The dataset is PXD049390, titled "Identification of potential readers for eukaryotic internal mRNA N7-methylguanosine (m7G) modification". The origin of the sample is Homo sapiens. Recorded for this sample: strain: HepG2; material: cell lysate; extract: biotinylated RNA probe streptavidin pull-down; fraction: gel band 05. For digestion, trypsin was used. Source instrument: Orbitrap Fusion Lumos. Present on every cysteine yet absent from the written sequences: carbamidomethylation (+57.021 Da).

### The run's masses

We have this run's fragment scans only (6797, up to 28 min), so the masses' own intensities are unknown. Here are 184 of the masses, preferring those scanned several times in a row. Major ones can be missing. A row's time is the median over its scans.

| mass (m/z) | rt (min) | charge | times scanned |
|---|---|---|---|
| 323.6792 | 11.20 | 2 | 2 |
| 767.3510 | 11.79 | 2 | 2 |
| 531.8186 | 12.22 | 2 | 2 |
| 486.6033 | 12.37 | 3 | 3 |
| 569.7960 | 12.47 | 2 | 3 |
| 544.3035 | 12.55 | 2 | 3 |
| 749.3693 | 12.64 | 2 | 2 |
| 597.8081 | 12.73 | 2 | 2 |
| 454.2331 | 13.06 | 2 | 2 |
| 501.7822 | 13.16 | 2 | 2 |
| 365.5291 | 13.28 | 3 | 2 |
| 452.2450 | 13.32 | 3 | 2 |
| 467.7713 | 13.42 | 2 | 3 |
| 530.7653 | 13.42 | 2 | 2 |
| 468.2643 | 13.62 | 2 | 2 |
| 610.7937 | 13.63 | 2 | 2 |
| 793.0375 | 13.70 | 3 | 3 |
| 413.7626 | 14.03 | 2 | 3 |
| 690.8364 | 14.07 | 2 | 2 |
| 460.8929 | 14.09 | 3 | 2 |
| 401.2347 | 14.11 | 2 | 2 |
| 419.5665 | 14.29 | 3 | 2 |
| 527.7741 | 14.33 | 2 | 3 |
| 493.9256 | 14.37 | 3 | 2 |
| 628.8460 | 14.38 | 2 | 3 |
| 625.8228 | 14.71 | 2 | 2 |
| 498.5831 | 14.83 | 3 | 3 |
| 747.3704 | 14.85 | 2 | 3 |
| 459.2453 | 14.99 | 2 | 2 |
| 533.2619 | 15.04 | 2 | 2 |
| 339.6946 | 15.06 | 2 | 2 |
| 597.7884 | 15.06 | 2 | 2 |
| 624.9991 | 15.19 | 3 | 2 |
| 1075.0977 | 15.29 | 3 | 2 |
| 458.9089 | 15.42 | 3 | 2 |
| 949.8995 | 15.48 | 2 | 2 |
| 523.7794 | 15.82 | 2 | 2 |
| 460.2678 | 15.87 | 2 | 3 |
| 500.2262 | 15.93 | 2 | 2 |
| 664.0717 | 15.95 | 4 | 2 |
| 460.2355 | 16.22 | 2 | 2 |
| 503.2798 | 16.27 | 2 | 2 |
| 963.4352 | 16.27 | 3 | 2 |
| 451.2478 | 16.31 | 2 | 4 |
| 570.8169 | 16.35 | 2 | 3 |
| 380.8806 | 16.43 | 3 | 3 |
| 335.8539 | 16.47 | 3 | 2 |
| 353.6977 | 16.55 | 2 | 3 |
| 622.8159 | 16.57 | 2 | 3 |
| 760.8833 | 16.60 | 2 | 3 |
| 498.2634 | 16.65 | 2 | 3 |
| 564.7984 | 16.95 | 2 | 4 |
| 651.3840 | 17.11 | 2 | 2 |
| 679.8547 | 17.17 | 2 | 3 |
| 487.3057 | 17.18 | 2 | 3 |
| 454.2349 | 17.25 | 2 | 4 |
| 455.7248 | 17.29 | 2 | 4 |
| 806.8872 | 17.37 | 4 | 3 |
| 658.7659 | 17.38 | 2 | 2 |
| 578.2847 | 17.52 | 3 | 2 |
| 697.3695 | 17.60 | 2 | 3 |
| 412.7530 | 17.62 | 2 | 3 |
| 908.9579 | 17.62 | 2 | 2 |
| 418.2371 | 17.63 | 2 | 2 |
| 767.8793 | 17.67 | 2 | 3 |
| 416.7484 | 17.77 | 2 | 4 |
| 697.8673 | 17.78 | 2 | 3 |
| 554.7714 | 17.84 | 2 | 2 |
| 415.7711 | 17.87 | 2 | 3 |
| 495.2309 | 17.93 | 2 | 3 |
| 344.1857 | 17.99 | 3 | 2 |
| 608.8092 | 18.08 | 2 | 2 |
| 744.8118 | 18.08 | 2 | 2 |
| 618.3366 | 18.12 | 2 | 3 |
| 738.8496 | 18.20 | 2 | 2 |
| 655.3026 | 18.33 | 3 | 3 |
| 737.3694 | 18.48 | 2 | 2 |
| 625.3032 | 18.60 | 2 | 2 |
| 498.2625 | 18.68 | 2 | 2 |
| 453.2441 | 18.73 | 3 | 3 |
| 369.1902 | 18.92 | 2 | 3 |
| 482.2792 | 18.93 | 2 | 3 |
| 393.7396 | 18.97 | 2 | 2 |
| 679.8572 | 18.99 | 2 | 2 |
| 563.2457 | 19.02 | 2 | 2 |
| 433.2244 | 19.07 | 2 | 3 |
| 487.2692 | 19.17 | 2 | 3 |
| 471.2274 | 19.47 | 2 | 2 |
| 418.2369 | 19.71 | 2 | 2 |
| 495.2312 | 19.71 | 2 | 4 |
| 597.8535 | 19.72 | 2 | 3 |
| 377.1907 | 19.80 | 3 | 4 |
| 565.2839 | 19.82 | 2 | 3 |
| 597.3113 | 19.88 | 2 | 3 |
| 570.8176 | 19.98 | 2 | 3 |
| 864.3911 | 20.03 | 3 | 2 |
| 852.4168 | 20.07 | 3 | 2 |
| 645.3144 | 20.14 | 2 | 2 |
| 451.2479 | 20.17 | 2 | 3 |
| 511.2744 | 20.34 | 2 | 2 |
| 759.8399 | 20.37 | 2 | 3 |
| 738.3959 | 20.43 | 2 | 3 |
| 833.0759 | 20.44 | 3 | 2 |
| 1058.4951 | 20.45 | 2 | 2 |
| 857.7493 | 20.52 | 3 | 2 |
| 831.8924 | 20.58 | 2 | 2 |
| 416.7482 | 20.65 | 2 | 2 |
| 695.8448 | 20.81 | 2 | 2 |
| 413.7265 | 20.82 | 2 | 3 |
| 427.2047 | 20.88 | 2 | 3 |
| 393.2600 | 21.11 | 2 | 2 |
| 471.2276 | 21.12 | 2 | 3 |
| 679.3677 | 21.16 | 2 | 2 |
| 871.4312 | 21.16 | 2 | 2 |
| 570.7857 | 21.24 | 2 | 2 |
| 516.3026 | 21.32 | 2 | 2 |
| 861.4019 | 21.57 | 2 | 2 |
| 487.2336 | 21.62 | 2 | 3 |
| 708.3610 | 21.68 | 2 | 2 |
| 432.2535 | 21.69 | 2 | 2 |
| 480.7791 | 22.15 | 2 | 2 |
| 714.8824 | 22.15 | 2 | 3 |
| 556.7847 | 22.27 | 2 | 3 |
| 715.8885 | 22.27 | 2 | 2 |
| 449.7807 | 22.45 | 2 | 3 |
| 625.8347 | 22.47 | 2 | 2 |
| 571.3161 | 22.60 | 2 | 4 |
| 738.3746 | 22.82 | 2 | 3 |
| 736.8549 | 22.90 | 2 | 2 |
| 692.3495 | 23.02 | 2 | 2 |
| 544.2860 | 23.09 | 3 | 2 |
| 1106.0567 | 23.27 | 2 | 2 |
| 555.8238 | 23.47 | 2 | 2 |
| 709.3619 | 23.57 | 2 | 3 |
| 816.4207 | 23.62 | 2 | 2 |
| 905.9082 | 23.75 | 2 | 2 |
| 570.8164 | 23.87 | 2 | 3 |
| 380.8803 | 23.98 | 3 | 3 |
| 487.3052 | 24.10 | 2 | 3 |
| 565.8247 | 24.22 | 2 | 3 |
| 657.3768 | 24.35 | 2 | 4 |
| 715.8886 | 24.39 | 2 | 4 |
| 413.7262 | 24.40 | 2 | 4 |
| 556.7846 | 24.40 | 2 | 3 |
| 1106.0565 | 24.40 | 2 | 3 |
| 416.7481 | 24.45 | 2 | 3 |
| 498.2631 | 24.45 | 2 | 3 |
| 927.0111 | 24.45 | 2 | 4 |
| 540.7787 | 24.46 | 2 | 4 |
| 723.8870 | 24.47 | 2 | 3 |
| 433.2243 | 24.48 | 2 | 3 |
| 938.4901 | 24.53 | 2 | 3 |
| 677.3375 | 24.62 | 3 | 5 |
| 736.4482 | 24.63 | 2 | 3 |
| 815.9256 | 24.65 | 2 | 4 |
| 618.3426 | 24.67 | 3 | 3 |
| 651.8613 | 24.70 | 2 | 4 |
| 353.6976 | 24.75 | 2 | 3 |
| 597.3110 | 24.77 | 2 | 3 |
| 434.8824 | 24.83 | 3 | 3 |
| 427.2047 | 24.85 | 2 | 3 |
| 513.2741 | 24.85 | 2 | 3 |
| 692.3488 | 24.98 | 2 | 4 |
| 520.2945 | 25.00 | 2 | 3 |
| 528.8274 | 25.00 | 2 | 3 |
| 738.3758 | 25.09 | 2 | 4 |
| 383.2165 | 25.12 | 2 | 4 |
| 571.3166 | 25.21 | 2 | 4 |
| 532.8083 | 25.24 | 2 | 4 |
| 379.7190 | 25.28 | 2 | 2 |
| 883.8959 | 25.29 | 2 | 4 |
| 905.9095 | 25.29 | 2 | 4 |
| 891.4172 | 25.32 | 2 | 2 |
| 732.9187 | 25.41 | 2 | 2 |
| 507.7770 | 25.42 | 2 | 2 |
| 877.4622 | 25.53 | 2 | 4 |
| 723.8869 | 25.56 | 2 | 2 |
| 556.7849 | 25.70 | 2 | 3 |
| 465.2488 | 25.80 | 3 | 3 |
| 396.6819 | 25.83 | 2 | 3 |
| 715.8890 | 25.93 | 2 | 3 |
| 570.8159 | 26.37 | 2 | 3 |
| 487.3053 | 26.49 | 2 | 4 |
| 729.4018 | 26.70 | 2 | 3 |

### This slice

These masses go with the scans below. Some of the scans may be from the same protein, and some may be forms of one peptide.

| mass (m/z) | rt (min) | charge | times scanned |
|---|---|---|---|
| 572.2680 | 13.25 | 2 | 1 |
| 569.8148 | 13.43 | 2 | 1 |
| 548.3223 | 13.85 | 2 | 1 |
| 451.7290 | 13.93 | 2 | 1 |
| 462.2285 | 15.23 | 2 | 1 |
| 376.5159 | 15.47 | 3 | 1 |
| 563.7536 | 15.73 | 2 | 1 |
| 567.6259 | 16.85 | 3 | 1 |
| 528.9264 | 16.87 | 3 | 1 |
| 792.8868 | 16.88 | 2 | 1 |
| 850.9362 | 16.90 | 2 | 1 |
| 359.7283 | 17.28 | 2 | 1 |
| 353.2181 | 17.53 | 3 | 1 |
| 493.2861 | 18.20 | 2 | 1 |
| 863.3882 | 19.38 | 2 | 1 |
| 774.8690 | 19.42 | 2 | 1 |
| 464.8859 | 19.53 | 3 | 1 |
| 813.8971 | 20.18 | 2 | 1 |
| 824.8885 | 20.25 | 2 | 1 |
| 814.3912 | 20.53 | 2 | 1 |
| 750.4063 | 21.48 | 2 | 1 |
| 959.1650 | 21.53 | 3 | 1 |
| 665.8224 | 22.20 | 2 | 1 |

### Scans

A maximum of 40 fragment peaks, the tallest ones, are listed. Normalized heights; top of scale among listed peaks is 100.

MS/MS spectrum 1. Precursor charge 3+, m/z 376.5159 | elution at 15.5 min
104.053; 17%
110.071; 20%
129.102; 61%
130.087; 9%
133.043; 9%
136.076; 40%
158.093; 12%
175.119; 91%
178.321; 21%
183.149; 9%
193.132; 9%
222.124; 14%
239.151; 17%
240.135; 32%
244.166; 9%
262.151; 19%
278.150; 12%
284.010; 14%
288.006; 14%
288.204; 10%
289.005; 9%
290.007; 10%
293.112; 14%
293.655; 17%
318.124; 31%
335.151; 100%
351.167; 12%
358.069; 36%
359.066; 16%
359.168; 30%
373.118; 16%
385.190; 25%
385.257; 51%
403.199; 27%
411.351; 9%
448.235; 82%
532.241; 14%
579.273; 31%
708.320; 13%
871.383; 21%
Interpretation: QKYEMLCR
Assignment confidence: high
Source protein: Prolyl 4-hydroxylase subunit alpha-1 (P4HA1, P13674)
Labelled peaks:
- 104.053: imm(M)
- 133.043: imm(C(cam))
- 136.076: imm(Y)
- 158.093: y1-NH3
- 175.119: y1
- 239.151: b2-H2O
- 240.135: b2-NH3
- 293.112: internal YE
- 318.124: y2-NH3
- 335.151: y2
- 403.199: b3-NH3
- 448.235: y3
- 532.241: b4-NH3
- 579.273: y4
- 708.320: y5
- 871.383: y6

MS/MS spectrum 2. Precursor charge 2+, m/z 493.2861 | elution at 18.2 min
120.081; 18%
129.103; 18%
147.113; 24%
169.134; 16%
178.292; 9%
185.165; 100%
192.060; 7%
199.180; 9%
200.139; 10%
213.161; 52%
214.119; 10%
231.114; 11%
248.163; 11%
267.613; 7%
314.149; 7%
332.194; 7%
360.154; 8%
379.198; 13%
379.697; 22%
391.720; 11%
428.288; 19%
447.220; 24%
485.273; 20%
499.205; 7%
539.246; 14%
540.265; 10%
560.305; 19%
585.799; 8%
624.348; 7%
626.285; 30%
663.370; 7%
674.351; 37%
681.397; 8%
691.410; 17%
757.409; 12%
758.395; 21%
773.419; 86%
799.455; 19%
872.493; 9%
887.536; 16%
Interpretation: LVVNIDNAK
Assignment confidence: high
Source protein: Keratin, type I cuticular Ha4 (KRT34, O76011) (or a close relative), a common contaminant
Labelled peaks:
- 129.103: y1-H2O
- 147.113: y1
- 185.165: a2
- 200.139: y2-H2O
- 213.161: b2
- 214.119: internal VN
- 332.194: y3
- 447.220: y4
- 560.305: y5
- 674.351: y6
- 773.419: y7
- 872.493: y8
Probable second peptide in the scan: KVEQPVIEEPALK, 3+, precursor 493.95. Ions: y4 428.288, b4 485.273, b6 681.397, y7 799.455

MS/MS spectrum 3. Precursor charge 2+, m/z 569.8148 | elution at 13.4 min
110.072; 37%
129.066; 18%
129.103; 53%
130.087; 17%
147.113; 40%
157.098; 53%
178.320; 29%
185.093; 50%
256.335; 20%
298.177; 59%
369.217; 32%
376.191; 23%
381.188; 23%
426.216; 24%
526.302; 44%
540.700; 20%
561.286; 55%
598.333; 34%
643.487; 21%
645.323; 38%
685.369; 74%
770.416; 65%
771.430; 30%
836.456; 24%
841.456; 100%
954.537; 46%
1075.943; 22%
Interpretation: (+42.01)-AALAPVGSPASR
Assignment confidence: fairly high
Source protein: Protein GPR107 (GPR107, Q5VW38)
Labelled peaks:
- 157.098: a2
- 185.093: b2
- 298.177: b3
- 369.217: b4
- 770.416: y8
- 841.456: y9
- 954.537: y10

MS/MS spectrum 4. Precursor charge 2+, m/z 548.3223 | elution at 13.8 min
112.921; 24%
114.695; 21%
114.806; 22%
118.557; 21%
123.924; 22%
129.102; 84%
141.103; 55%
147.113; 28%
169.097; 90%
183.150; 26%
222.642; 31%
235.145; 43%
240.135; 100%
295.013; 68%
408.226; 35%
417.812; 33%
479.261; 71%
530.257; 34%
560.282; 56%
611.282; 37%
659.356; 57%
Interpretation: not identified

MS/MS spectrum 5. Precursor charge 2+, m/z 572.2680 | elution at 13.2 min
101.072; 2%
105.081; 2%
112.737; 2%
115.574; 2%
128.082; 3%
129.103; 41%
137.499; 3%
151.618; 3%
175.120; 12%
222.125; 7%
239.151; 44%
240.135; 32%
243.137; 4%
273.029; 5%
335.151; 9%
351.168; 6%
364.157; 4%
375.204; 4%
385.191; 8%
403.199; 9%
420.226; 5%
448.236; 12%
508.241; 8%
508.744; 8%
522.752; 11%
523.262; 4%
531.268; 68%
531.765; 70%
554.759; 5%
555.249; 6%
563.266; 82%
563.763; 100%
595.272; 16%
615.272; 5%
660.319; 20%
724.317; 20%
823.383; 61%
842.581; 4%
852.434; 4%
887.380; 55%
Against scan 1, this peptide measures about 16.00 Da heavier. Recurring here: scan 1's y1, y2 and y3. Shifted by that mass: that scan's y4 to 595.272, y5 to 724.317, y6 to 887.380.
Interpretation: QKYEM(+15.99)LCR
Assignment confidence: high
Source protein: Prolyl 4-hydroxylase subunit alpha-1 (P4HA1, P13674)
Labelled peaks:
- 101.072: a1
- 175.120: y1
- 239.151: b2-H2O
- 240.135: b2-NH3
- 335.151: y2
- 403.199: b3-NH3
- 420.226: b3
- 448.236: y3
- 508.241: y7++
- 508.744: y7++ isotope
- 563.266: p-H2O++
- 563.763: p-NH3++
- 595.272: y4
- 660.319: y5-CH4SO
- 724.317: y5
- 823.383: y6-CH4SO
- 887.380: y6

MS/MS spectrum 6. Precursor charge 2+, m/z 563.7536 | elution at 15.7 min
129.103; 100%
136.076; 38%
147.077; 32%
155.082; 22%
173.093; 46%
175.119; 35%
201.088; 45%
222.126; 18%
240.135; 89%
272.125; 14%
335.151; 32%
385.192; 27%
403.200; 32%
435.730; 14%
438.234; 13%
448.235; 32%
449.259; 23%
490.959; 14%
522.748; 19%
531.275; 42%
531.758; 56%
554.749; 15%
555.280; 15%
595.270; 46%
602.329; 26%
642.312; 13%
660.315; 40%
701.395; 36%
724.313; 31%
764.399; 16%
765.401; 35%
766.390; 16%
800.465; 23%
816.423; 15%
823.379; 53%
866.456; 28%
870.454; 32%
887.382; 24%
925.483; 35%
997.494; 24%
Compared with scan 5, this peptide measures about 17.03 Da lighter. Shared peaks include scan 5's y1, y2, y3, y4, y5 and y6. Moved by the same mass: scan 5's b3 to 403.200.
Interpretation: (-17.03)-QKYEM(+15.99)LCR
Assignment confidence: high
Source protein: Prolyl 4-hydroxylase subunit alpha-1 (P4HA1, P13674)
Labelled peaks:
- 136.076: imm(Y)
- 175.119: y1
- 222.126: b2-H2O
- 240.135: b2
- 335.151: y2
- 385.192: b3-H2O
- 403.200: b3
- 448.235: y3
- 531.275: y4-CH4SO
- 531.758: p-CH4SO++
- 554.749: p-H2O++
- 595.270: y4
- 660.315: y5-CH4SO
- 724.313: y5
- 823.379: y6-CH4SO
- 887.382: y6

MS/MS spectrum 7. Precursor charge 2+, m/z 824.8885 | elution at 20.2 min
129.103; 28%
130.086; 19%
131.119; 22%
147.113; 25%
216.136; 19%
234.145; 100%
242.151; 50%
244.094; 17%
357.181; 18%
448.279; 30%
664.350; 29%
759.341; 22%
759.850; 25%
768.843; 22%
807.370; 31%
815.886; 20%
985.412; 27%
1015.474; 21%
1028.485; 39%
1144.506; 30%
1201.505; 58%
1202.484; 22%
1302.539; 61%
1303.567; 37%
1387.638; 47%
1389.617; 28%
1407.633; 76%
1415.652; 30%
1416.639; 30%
Interpretation: LQDTYNLDTDTISK and a sodium ion in place of a proton (+21.982 Da), position not fixed by the fragments
Assignment confidence: fairly high
Source protein: Prolyl 4-hydroxylase subunit alpha-1 (P4HA1, P13674)
Labelled peaks:
- 129.103: y1-H2O
- 130.086: y1-NH3
- 147.113: y1
- 216.136: y2-H2O
- 234.145: y2
- 242.151: b2
- 244.094: internal QD
- 357.181: b3
- 448.279: y4
- 664.350: y6
- 759.341: y13-H2O++
- 815.886: p-H2O++
- 985.412: b8
- 1028.485: y9
- 1201.505: b10
- 1302.539: b11
- 1387.638: a12
- 1389.617: y12-H2O
- 1407.633: y12
- 1415.652: b12

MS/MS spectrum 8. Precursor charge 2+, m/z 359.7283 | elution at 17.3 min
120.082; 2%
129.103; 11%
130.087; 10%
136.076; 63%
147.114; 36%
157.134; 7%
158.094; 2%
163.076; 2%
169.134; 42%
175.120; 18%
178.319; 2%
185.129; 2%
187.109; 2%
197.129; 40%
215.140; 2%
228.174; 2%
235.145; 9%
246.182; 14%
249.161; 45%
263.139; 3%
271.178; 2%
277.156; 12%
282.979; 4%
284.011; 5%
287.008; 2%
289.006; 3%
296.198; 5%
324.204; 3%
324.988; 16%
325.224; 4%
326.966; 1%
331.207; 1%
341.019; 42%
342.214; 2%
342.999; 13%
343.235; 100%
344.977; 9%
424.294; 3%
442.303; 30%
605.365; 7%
Interpretation: not identified

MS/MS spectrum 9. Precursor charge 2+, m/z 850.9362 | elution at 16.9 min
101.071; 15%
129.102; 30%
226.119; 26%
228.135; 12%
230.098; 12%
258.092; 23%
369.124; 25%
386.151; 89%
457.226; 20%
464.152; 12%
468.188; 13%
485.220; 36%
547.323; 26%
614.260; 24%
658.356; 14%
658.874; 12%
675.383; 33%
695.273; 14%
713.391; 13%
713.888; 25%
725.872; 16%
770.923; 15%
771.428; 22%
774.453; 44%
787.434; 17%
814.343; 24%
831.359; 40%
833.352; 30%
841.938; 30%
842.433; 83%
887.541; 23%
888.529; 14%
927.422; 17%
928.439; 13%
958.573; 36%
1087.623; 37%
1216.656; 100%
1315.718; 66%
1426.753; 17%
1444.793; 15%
Interpretation: CPQVEEAIVQSGQKK
Assignment confidence: high
Source protein: Guanine nucleotide-binding protein-like 3 (GNL3, Q9BVP2)
Labelled peaks:
- 101.071: imm(Q)
- 129.102: y1-H2O
- 226.119: internal PQ
- 228.135: internal QV
- 230.098: a2
- 258.092: b2
- 369.124: b3-NH3
- 386.151: b3
- 457.226: a4
- 468.188: b4-NH3
- 485.220: b4
- 547.323: y5
- 614.260: b5
- 675.383: y6
- 713.391: y13-H2O++
- 713.888: y13-NH3++
- 770.923: y14++
- 771.428: y14++ isotope
- 774.453: y7
- 814.343: b7
- 841.938: p-H2O++
- 842.433: p-NH3++
- 887.541: y8
- 927.422: b8
- 958.573: y9
- 1087.623: y10
- 1216.656: y11
- 1315.718: y12
- 1426.753: y13-NH3

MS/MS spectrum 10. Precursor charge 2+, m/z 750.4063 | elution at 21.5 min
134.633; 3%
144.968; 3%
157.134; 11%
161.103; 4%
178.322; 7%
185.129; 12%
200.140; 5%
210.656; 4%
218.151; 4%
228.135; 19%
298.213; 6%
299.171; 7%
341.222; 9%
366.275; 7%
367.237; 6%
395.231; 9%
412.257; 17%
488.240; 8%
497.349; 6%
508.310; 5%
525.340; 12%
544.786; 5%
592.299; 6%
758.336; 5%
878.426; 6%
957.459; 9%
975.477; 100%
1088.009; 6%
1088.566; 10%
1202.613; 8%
Interpretation: ALLNLPGTQTSGEAK
Assignment confidence: high
Source protein: Target of EGR1 protein 1 (TOE1, Q96GM8)
Labelled peaks:
- 157.134: a2
- 185.129: b2
- 200.140: y2-H2O
- 218.151: y2
- 228.135: internal LN
- 298.213: b3
- 341.222: internal LLN
- 395.231: b4-NH3
- 412.257: b4
- 488.240: y10++
- 497.349: a5
- 508.310: b5-NH3
- 525.340: b5
- 544.786: y11++
- 592.299: y6
- 878.426: y9
- 957.459: y10-H2O
- 975.477: y10
- 1088.566: y11
- 1202.613: y12

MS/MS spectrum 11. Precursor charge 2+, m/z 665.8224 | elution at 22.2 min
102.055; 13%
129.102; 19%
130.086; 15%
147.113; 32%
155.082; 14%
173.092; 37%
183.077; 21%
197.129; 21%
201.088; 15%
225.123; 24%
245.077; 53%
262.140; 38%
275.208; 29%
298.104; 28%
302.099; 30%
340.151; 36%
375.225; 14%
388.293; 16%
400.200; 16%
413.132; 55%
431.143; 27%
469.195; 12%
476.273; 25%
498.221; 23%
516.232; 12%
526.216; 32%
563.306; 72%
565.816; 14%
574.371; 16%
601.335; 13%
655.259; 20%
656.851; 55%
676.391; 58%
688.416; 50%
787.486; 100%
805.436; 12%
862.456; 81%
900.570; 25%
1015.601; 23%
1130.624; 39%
Interpretation: (-17.03)-QLDEGEISTIDK
Assignment confidence: high
Source protein: Prolyl 4-hydroxylase subunit alpha-1 (P4HA1, P13674)
Labelled peaks:
- 102.055: imm(E)
- 129.102: y1-H2O
- 130.086: y1-NH3
- 147.113: y1
- 197.129: a2
- 225.123: b2
- 262.140: y2
- 302.099: internal DEG
- 340.151: b3
- 375.225: y3
- 469.195: b4
- 476.273: y4
- 498.221: a5
- 526.216: b5
- 563.306: y5
- 655.259: b6
- 676.391: y6
- 805.436: y7
- 862.456: y8
Probable second peptide in the scan: EADDIVNWLKK, 2+, precursor 665.85. Ions: b2 201.088, y2 275.208, y3 388.293, b4 431.143, y4 574.371, y5 688.416, y6 787.486, y7 900.570, y8 1015.601, y9 1130.624

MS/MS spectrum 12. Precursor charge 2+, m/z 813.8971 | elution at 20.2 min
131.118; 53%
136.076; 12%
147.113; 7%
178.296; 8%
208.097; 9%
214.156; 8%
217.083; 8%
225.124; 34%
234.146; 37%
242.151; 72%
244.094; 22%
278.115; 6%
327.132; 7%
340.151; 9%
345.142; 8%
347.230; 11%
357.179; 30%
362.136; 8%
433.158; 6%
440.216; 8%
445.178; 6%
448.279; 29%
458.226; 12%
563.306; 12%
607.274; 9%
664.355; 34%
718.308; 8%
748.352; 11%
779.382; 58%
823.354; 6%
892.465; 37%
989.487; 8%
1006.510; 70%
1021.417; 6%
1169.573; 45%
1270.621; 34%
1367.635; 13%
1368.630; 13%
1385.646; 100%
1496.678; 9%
Compared with scan 7, this peptide measures about 21.98 Da lighter. The peaks in common include scan 7's b2, b3, y1, y2, y4 and y6. Moved by the same mass: scan 7's y9 to 1006.510, y12 to 1385.646.
Interpretation: LQDTYNLDTDTISK
Assignment confidence: high
Source protein: Prolyl 4-hydroxylase subunit alpha-1 (P4HA1, P13674)
Labelled peaks:
- 136.076: imm(Y)
- 147.113: y1
- 214.156: a2
- 217.083: internal DT
- 225.124: b2-NH3
- 234.146: y2
- 242.151: b2
- 244.094: internal QD
- 278.115: internal YN
- 327.132: internal QDT-H2O
- 340.151: b3-NH3
- 345.142: internal QDT
- 347.230: y3
- 357.179: b3
- 433.158: internal DTDT
- 440.216: b4-H2O
- 448.279: y4
- 458.226: b4
- 563.306: y5
- 664.355: y6
- 718.308: b6-NH3
- 748.352: y13-H2O++
- 779.382: y7
- 892.465: y8
- 989.487: y9-NH3
- 1006.510: y9
- 1169.573: y10
- 1270.621: y11
- 1367.635: y12-H2O
- 1368.630: y12-NH3
- 1385.646: y12
- 1496.678: y13-NH3

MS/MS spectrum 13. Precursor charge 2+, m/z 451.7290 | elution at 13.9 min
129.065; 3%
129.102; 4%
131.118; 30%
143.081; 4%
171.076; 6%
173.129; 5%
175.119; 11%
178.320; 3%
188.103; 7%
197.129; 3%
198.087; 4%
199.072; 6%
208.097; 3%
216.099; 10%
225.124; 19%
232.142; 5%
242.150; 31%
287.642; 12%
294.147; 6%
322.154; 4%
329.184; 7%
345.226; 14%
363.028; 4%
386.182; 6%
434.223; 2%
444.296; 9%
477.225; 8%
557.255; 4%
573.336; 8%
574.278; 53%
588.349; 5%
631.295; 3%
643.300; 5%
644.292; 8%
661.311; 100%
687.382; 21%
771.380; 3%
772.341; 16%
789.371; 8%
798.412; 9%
Interpretation: LQSPGNMR
Assignment confidence: high
Source protein: DNA-directed RNA polymerase I subunit RPA49 (POLR1E, Q9GZS1)
Labelled peaks:
- 175.119: y1
- 188.103: internal QS-CO
- 198.087: internal QS-H2O
- 216.099: internal QS
- 225.124: b2-NH3
- 242.150: b2
- 287.642: y5++
- 322.154: y6-H2O++
- 329.184: b3
- 386.182: y7-H2O++
- 477.225: y4
- 557.255: y5-NH3
- 574.278: y5
- 643.300: y6-H2O
- 661.311: y6
- 772.341: y7-NH3
- 789.371: y7

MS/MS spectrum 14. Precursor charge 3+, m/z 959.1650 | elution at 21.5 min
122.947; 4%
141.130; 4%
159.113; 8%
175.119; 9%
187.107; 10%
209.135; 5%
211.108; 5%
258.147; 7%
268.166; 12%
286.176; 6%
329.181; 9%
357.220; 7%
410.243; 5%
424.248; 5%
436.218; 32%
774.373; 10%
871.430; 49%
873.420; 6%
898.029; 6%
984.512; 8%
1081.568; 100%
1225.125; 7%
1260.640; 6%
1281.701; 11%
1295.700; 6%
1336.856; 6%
Interpretation: VSVAAGSEEDHKLGTLSLPLPPAQTSDR
Assignment confidence: fairly high
Source protein: DNA-directed RNA polymerase I subunit RPA49 (POLR1E, Q9GZS1)
Labelled peaks:
- 159.113: a2
- 175.119: y1
- 187.107: b2
- 258.147: internal SVA
- 268.166: b3-H2O
- 286.176: b3
- 329.181: internal SVAA
- 357.220: b4
- 410.243: b5-H2O
- 436.218: y8++
- 774.373: y7
- 871.430: y8
- 984.512: y9
- 1081.568: y10
- 1281.701: y12

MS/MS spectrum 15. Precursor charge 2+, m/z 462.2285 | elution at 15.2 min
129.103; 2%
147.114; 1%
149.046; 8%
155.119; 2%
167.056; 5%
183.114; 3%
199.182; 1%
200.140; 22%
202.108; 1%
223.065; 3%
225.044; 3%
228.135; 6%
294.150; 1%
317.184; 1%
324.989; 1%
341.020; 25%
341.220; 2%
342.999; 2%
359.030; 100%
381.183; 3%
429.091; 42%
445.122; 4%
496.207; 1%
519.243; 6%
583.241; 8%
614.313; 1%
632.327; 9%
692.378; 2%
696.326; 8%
Interpretation: NLISDSM(+15.99)K
Assignment confidence: high
Source protein: DNA-directed RNA polymerase I subunit RPA49 (POLR1E, Q9GZS1)
Labelled peaks:
- 129.103: y1-H2O
- 147.114: y1
- 200.140: a2
- 228.135: b2
- 294.150: y2
- 317.184: y3-CH4SO
- 341.220: b3
- 381.183: y3
- 496.207: y4
- 519.243: y5-CH4SO
- 583.241: y5
- 632.327: y6-CH4SO
- 696.326: y6

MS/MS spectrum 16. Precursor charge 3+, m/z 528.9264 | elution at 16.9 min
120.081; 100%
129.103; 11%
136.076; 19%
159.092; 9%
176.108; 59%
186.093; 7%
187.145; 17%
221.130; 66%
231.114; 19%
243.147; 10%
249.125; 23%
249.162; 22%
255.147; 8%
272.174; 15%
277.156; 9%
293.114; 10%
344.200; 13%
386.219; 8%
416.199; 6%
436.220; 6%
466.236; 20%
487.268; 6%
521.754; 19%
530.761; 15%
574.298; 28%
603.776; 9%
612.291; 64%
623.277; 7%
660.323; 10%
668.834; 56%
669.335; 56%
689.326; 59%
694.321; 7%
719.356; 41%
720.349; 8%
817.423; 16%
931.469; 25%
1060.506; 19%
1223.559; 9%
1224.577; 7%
Interpretation: FTLYENKDSTNPR
Assignment confidence: high
Source protein: DNA-directed RNA polymerase I subunit RPA49 (POLR1E, Q9GZS1)
Labelled peaks:
- 120.081: imm(F)
- 136.076: imm(Y)
- 221.130: a2
- 231.114: b2-H2O
- 243.147: internal NK
- 249.125: b2
- 249.162: internal LY-CO
- 255.147: y2-NH3
- 272.174: y2
- 277.156: internal LY
- 293.114: internal YE
- 344.200: b3-H2O
- 386.219: y3
- 466.236: y8++
- 487.268: y4
- 521.754: y9-H2O++
- 530.761: y9++
- 574.298: y5
- 603.776: y10-NH3++
- 612.291: y10++
- 660.323: y11-NH3++
- 668.834: y11++
- 669.335: y11++ isotope
- 689.326: y6
- 719.356: y12++
- 817.423: y7
- 931.469: y8
- 1060.506: y9
- 1223.559: y10

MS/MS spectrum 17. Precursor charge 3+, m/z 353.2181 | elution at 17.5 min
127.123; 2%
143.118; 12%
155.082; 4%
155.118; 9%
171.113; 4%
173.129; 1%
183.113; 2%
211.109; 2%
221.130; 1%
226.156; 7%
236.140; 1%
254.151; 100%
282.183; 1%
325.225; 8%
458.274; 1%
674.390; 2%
Interpretation: no peptide assigned

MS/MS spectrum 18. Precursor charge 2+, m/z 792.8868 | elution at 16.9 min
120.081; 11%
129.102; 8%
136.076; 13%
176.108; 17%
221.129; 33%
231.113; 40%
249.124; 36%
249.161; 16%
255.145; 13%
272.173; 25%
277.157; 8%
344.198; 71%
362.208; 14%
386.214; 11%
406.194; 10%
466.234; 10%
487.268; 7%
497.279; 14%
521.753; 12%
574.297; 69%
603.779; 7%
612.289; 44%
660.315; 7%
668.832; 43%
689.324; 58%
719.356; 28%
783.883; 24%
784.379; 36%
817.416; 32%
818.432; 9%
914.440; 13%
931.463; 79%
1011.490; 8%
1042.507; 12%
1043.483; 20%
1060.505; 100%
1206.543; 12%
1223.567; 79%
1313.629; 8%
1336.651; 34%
Same neutral mass as scan 16, in a different charge state and at about the same time. Shared peaks include scan 16's y7, y8, y8++, y9, y10, y10++, y11++ and y12++.
Interpretation: FTLYENKDSTNPR
Assignment confidence: high
Source protein: DNA-directed RNA polymerase I subunit RPA49 (POLR1E, Q9GZS1)
Labelled peaks:
- 120.081: imm(F)
- 136.076: imm(Y)
- 221.129: a2
- 231.113: b2-H2O
- 249.124: b2
- 249.161: internal LY-CO
- 255.145: y2-NH3
- 272.173: y2
- 277.157: internal LY
- 344.198: b3-H2O
- 362.208: b3
- 386.214: y3
- 466.234: y8++
- 487.268: y4
- 521.753: y9-H2O++
- 574.297: y5
- 603.779: y10-NH3++
- 612.289: y10++
- 660.315: y11-NH3++
- 668.832: y11++
- 689.324: y6
- 719.356: y12++
- 783.883: p-H2O++
- 784.379: p-NH3++
- 817.416: y7
- 914.440: y8-NH3
- 931.463: y8
- 1011.490: b8
- 1043.483: y9-NH3
- 1060.505: y9
- 1206.543: y10-NH3
- 1223.567: y10
- 1336.651: y11

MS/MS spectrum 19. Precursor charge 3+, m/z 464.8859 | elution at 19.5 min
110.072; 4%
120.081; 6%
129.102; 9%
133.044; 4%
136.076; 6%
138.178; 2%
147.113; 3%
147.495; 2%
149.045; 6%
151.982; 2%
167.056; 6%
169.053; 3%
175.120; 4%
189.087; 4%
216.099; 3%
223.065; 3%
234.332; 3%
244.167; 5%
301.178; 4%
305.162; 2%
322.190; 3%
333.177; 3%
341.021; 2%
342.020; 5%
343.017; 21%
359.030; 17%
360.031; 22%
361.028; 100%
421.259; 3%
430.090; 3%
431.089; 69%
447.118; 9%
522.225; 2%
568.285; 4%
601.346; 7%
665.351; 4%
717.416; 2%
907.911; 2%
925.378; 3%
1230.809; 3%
Interpretation: FKEYCPM(+15.99)VFR
Assignment confidence: fairly high
Source protein: Phosphatidylinositol 5-phosphate 4-kinase type-2 alpha (PIP4K2A, P48426) (or a close relative)
Labelled peaks:
- 120.081: imm(F)
- 133.044: imm(C(cam))
- 136.076: imm(Y)
- 175.120: y1
- 301.178: y5-CH4SO++
- 305.162: y2-NH3
- 322.190: y2
- 333.177: y5++
- 421.259: y3
- 568.285: b4
- 601.346: y5-CH4SO
- 665.351: y5

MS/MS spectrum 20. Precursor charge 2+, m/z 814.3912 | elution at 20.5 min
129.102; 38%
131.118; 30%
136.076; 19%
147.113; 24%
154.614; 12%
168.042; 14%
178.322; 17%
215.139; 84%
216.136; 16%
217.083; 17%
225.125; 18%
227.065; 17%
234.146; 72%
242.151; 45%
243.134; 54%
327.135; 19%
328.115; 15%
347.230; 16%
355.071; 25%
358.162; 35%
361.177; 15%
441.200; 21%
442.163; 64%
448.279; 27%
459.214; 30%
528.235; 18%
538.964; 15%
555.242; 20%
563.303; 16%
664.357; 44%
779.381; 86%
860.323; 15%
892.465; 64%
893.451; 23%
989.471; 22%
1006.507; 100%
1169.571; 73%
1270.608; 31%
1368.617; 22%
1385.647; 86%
Compared with scan 12, the neutral mass is about 0.99 Da heavier. Recurring here: scan 12's y5, y6, y7, y8, y9, y10, y11 and y12. Moved by the same mass: that scan's b2 to 243.134, b3 to 358.162, b4 to 459.214.
Interpretation: LQ(+0.98)DTYNLDTDTISK
Assignment confidence: fairly high
Source protein: Prolyl 4-hydroxylase subunit alpha-1 (P4HA1, P13674)
Labelled peaks:
- 129.102: y1-H2O
- 136.076: imm(Y)
- 147.113: y1
- 215.139: a2
- 216.136: y2-H2O
- 217.083: internal DT
- 225.125: b2-H2O
- 234.146: y2
- 243.134: b2
- 347.230: y3
- 358.162: b3
- 441.200: b4-H2O
- 448.279: y4
- 459.214: b4
- 563.303: y5
- 664.357: y6
- 779.381: y7
- 892.465: y8
- 989.471: y9-NH3
- 1006.507: y9
- 1169.571: y10
- 1270.608: y11
- 1368.617: y12-NH3
- 1385.647: y12

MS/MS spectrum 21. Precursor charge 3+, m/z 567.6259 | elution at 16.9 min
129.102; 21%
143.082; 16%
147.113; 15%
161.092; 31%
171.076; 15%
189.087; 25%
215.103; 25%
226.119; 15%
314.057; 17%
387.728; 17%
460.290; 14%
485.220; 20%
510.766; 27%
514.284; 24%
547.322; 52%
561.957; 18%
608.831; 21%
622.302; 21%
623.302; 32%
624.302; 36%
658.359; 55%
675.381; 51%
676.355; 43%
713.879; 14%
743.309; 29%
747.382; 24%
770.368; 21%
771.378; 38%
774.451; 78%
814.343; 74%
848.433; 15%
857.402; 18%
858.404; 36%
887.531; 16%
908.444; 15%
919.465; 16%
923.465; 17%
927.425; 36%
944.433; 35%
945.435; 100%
Same neutral mass as scan 9, in a different charge state and at about the same time. Recurring here: scan 9's b4, b7, b8, y5, y6, y7 and y8.
Interpretation: CPQVEEAIVQSGQKK
Assignment confidence: high
Source protein: Guanine nucleotide-binding protein-like 3 (GNL3, Q9BVP2)
Labelled peaks:
- 129.102: y1-H2O
- 147.113: y1
- 226.119: internal PQ
- 387.728: y7++
- 460.290: y4
- 485.220: b4
- 514.284: y14+++
- 547.322: y5
- 561.957: p-NH3+++
- 608.831: y11++
- 658.359: y12++
- 675.381: y6
- 713.879: y13-NH3++
- 743.309: b6
- 774.451: y7
- 814.343: b7
- 887.531: y8
- 927.425: b8

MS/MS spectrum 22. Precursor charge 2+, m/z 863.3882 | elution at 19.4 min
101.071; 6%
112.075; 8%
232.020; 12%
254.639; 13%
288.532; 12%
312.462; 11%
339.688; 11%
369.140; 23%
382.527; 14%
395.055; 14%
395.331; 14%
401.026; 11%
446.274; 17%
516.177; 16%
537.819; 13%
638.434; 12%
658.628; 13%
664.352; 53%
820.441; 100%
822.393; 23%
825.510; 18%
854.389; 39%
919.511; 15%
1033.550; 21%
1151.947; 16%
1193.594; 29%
Interpretation: QEQM(+15.99)CNVGVSMGLTR
Assignment confidence: fairly high
Source protein: Guanine nucleotide-binding protein-like 3 (GNL3, Q9BVP2)
Labelled peaks:
- 101.071: a1
- 369.140: b3-NH3
- 446.274: y4
- 516.177: b4-NH3
- 664.352: y6
- 820.441: y8
- 854.389: p-H2O++
- 919.511: y9
- 1033.550: y10
- 1193.594: y11

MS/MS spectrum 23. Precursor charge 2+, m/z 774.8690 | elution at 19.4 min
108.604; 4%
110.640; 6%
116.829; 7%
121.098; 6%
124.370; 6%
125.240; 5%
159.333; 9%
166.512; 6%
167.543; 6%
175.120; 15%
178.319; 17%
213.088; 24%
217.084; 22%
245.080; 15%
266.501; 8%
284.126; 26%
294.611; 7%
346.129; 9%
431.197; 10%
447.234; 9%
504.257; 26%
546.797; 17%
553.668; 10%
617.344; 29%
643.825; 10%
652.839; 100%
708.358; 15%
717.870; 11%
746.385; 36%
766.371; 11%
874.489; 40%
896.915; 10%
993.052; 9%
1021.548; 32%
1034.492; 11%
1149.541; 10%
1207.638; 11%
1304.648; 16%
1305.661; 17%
Interpretation: DEPDAFKELGTGNR
Assignment confidence: high
Source protein: Prolyl 4-hydroxylase subunit alpha-1 (P4HA1, P13674)
Labelled peaks:
- 175.120: y1
- 213.088: internal PD
- 217.084: a2
- 245.080: b2
- 284.126: internal PDA
- 431.197: internal PDAF
- 447.234: y4
- 504.257: y5
- 546.797: y10++
- 617.344: y6
- 652.839: y12++
- 708.358: y13-H2O++
- 746.385: y7
- 874.489: y8
- 1021.548: y9

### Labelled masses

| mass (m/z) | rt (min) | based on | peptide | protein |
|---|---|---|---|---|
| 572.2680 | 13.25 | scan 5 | QKYEM(+15.99)LCR | P4HA1 |
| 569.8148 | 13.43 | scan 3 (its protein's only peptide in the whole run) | (+42.01)-AALAPVGSPASR | GPR107 (rests on one peptide) |
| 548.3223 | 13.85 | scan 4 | unknown | - |
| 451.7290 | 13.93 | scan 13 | LQSPGNMR | POLR1E |
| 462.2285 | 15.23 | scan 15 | NLISDSM(+15.99)K | POLR1E |
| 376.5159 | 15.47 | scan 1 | QKYEMLCR | P4HA1 |
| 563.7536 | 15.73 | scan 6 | (-17.03)-QKYEM(+15.99)LCR | P4HA1 |
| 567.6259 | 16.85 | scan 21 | CPQVEEAIVQSGQKK | GNL3 |
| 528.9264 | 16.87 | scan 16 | FTLYENKDSTNPR | POLR1E |
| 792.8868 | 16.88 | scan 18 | FTLYENKDSTNPR | POLR1E |
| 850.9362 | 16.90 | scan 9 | CPQVEEAIVQSGQKK | GNL3 |
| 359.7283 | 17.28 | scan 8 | unknown | - |
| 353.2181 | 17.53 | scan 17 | unknown | - |
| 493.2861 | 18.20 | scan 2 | LVVNIDNAK | KRT34 (or a close relative), a contaminant |
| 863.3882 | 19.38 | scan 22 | QEQM(+15.99)CNVGVSMGLTR | GNL3 |
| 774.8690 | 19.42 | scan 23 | DEPDAFKELGTGNR | P4HA1 |
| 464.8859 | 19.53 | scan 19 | FKEYCPM(+15.99)VFR | PIP4K2A (or a close relative) |
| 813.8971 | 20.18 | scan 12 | LQDTYNLDTDTISK | P4HA1 |
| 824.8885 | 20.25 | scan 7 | LQDTYNLDTDTISK and a sodium ion in place of a proton (+21.982 Da), position not fixed by the fragments | P4HA1 |
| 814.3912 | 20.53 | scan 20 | LQ(+0.98)DTYNLDTDTISK | P4HA1 |
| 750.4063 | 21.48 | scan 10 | ALLNLPGTQTSGEAK | TOE1 |
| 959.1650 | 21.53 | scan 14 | VSVAAGSEEDHKLGTLSLPLPPAQTSDR | POLR1E |
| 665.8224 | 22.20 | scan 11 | (-17.03)-QLDEGEISTIDK | P4HA1 |

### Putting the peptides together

- Scans 1, 5, 6, 7, 11, 12, 20 and 23: 4 peptides of Prolyl 4-hydroxylase subunit alpha-1 (P4HA1, P13674). These scans cover residues 137-150, 193-204, 287-294 and 436-449 of its 534 residues.
- Scans 9, 21 and 22: 2 peptides of Guanine nucleotide-binding protein-like 3 (GNL3, Q9BVP2). These scans cover residues 158-172 and 276-290 of its 549 residues.
- Scans 13, 14, 15, 16 and 18: 4 peptides of DNA-directed RNA polymerase I subunit RPA49 (POLR1E, Q9GZS1). These scans cover residues 33-53, 326-333 and 384-411 of its 419 residues.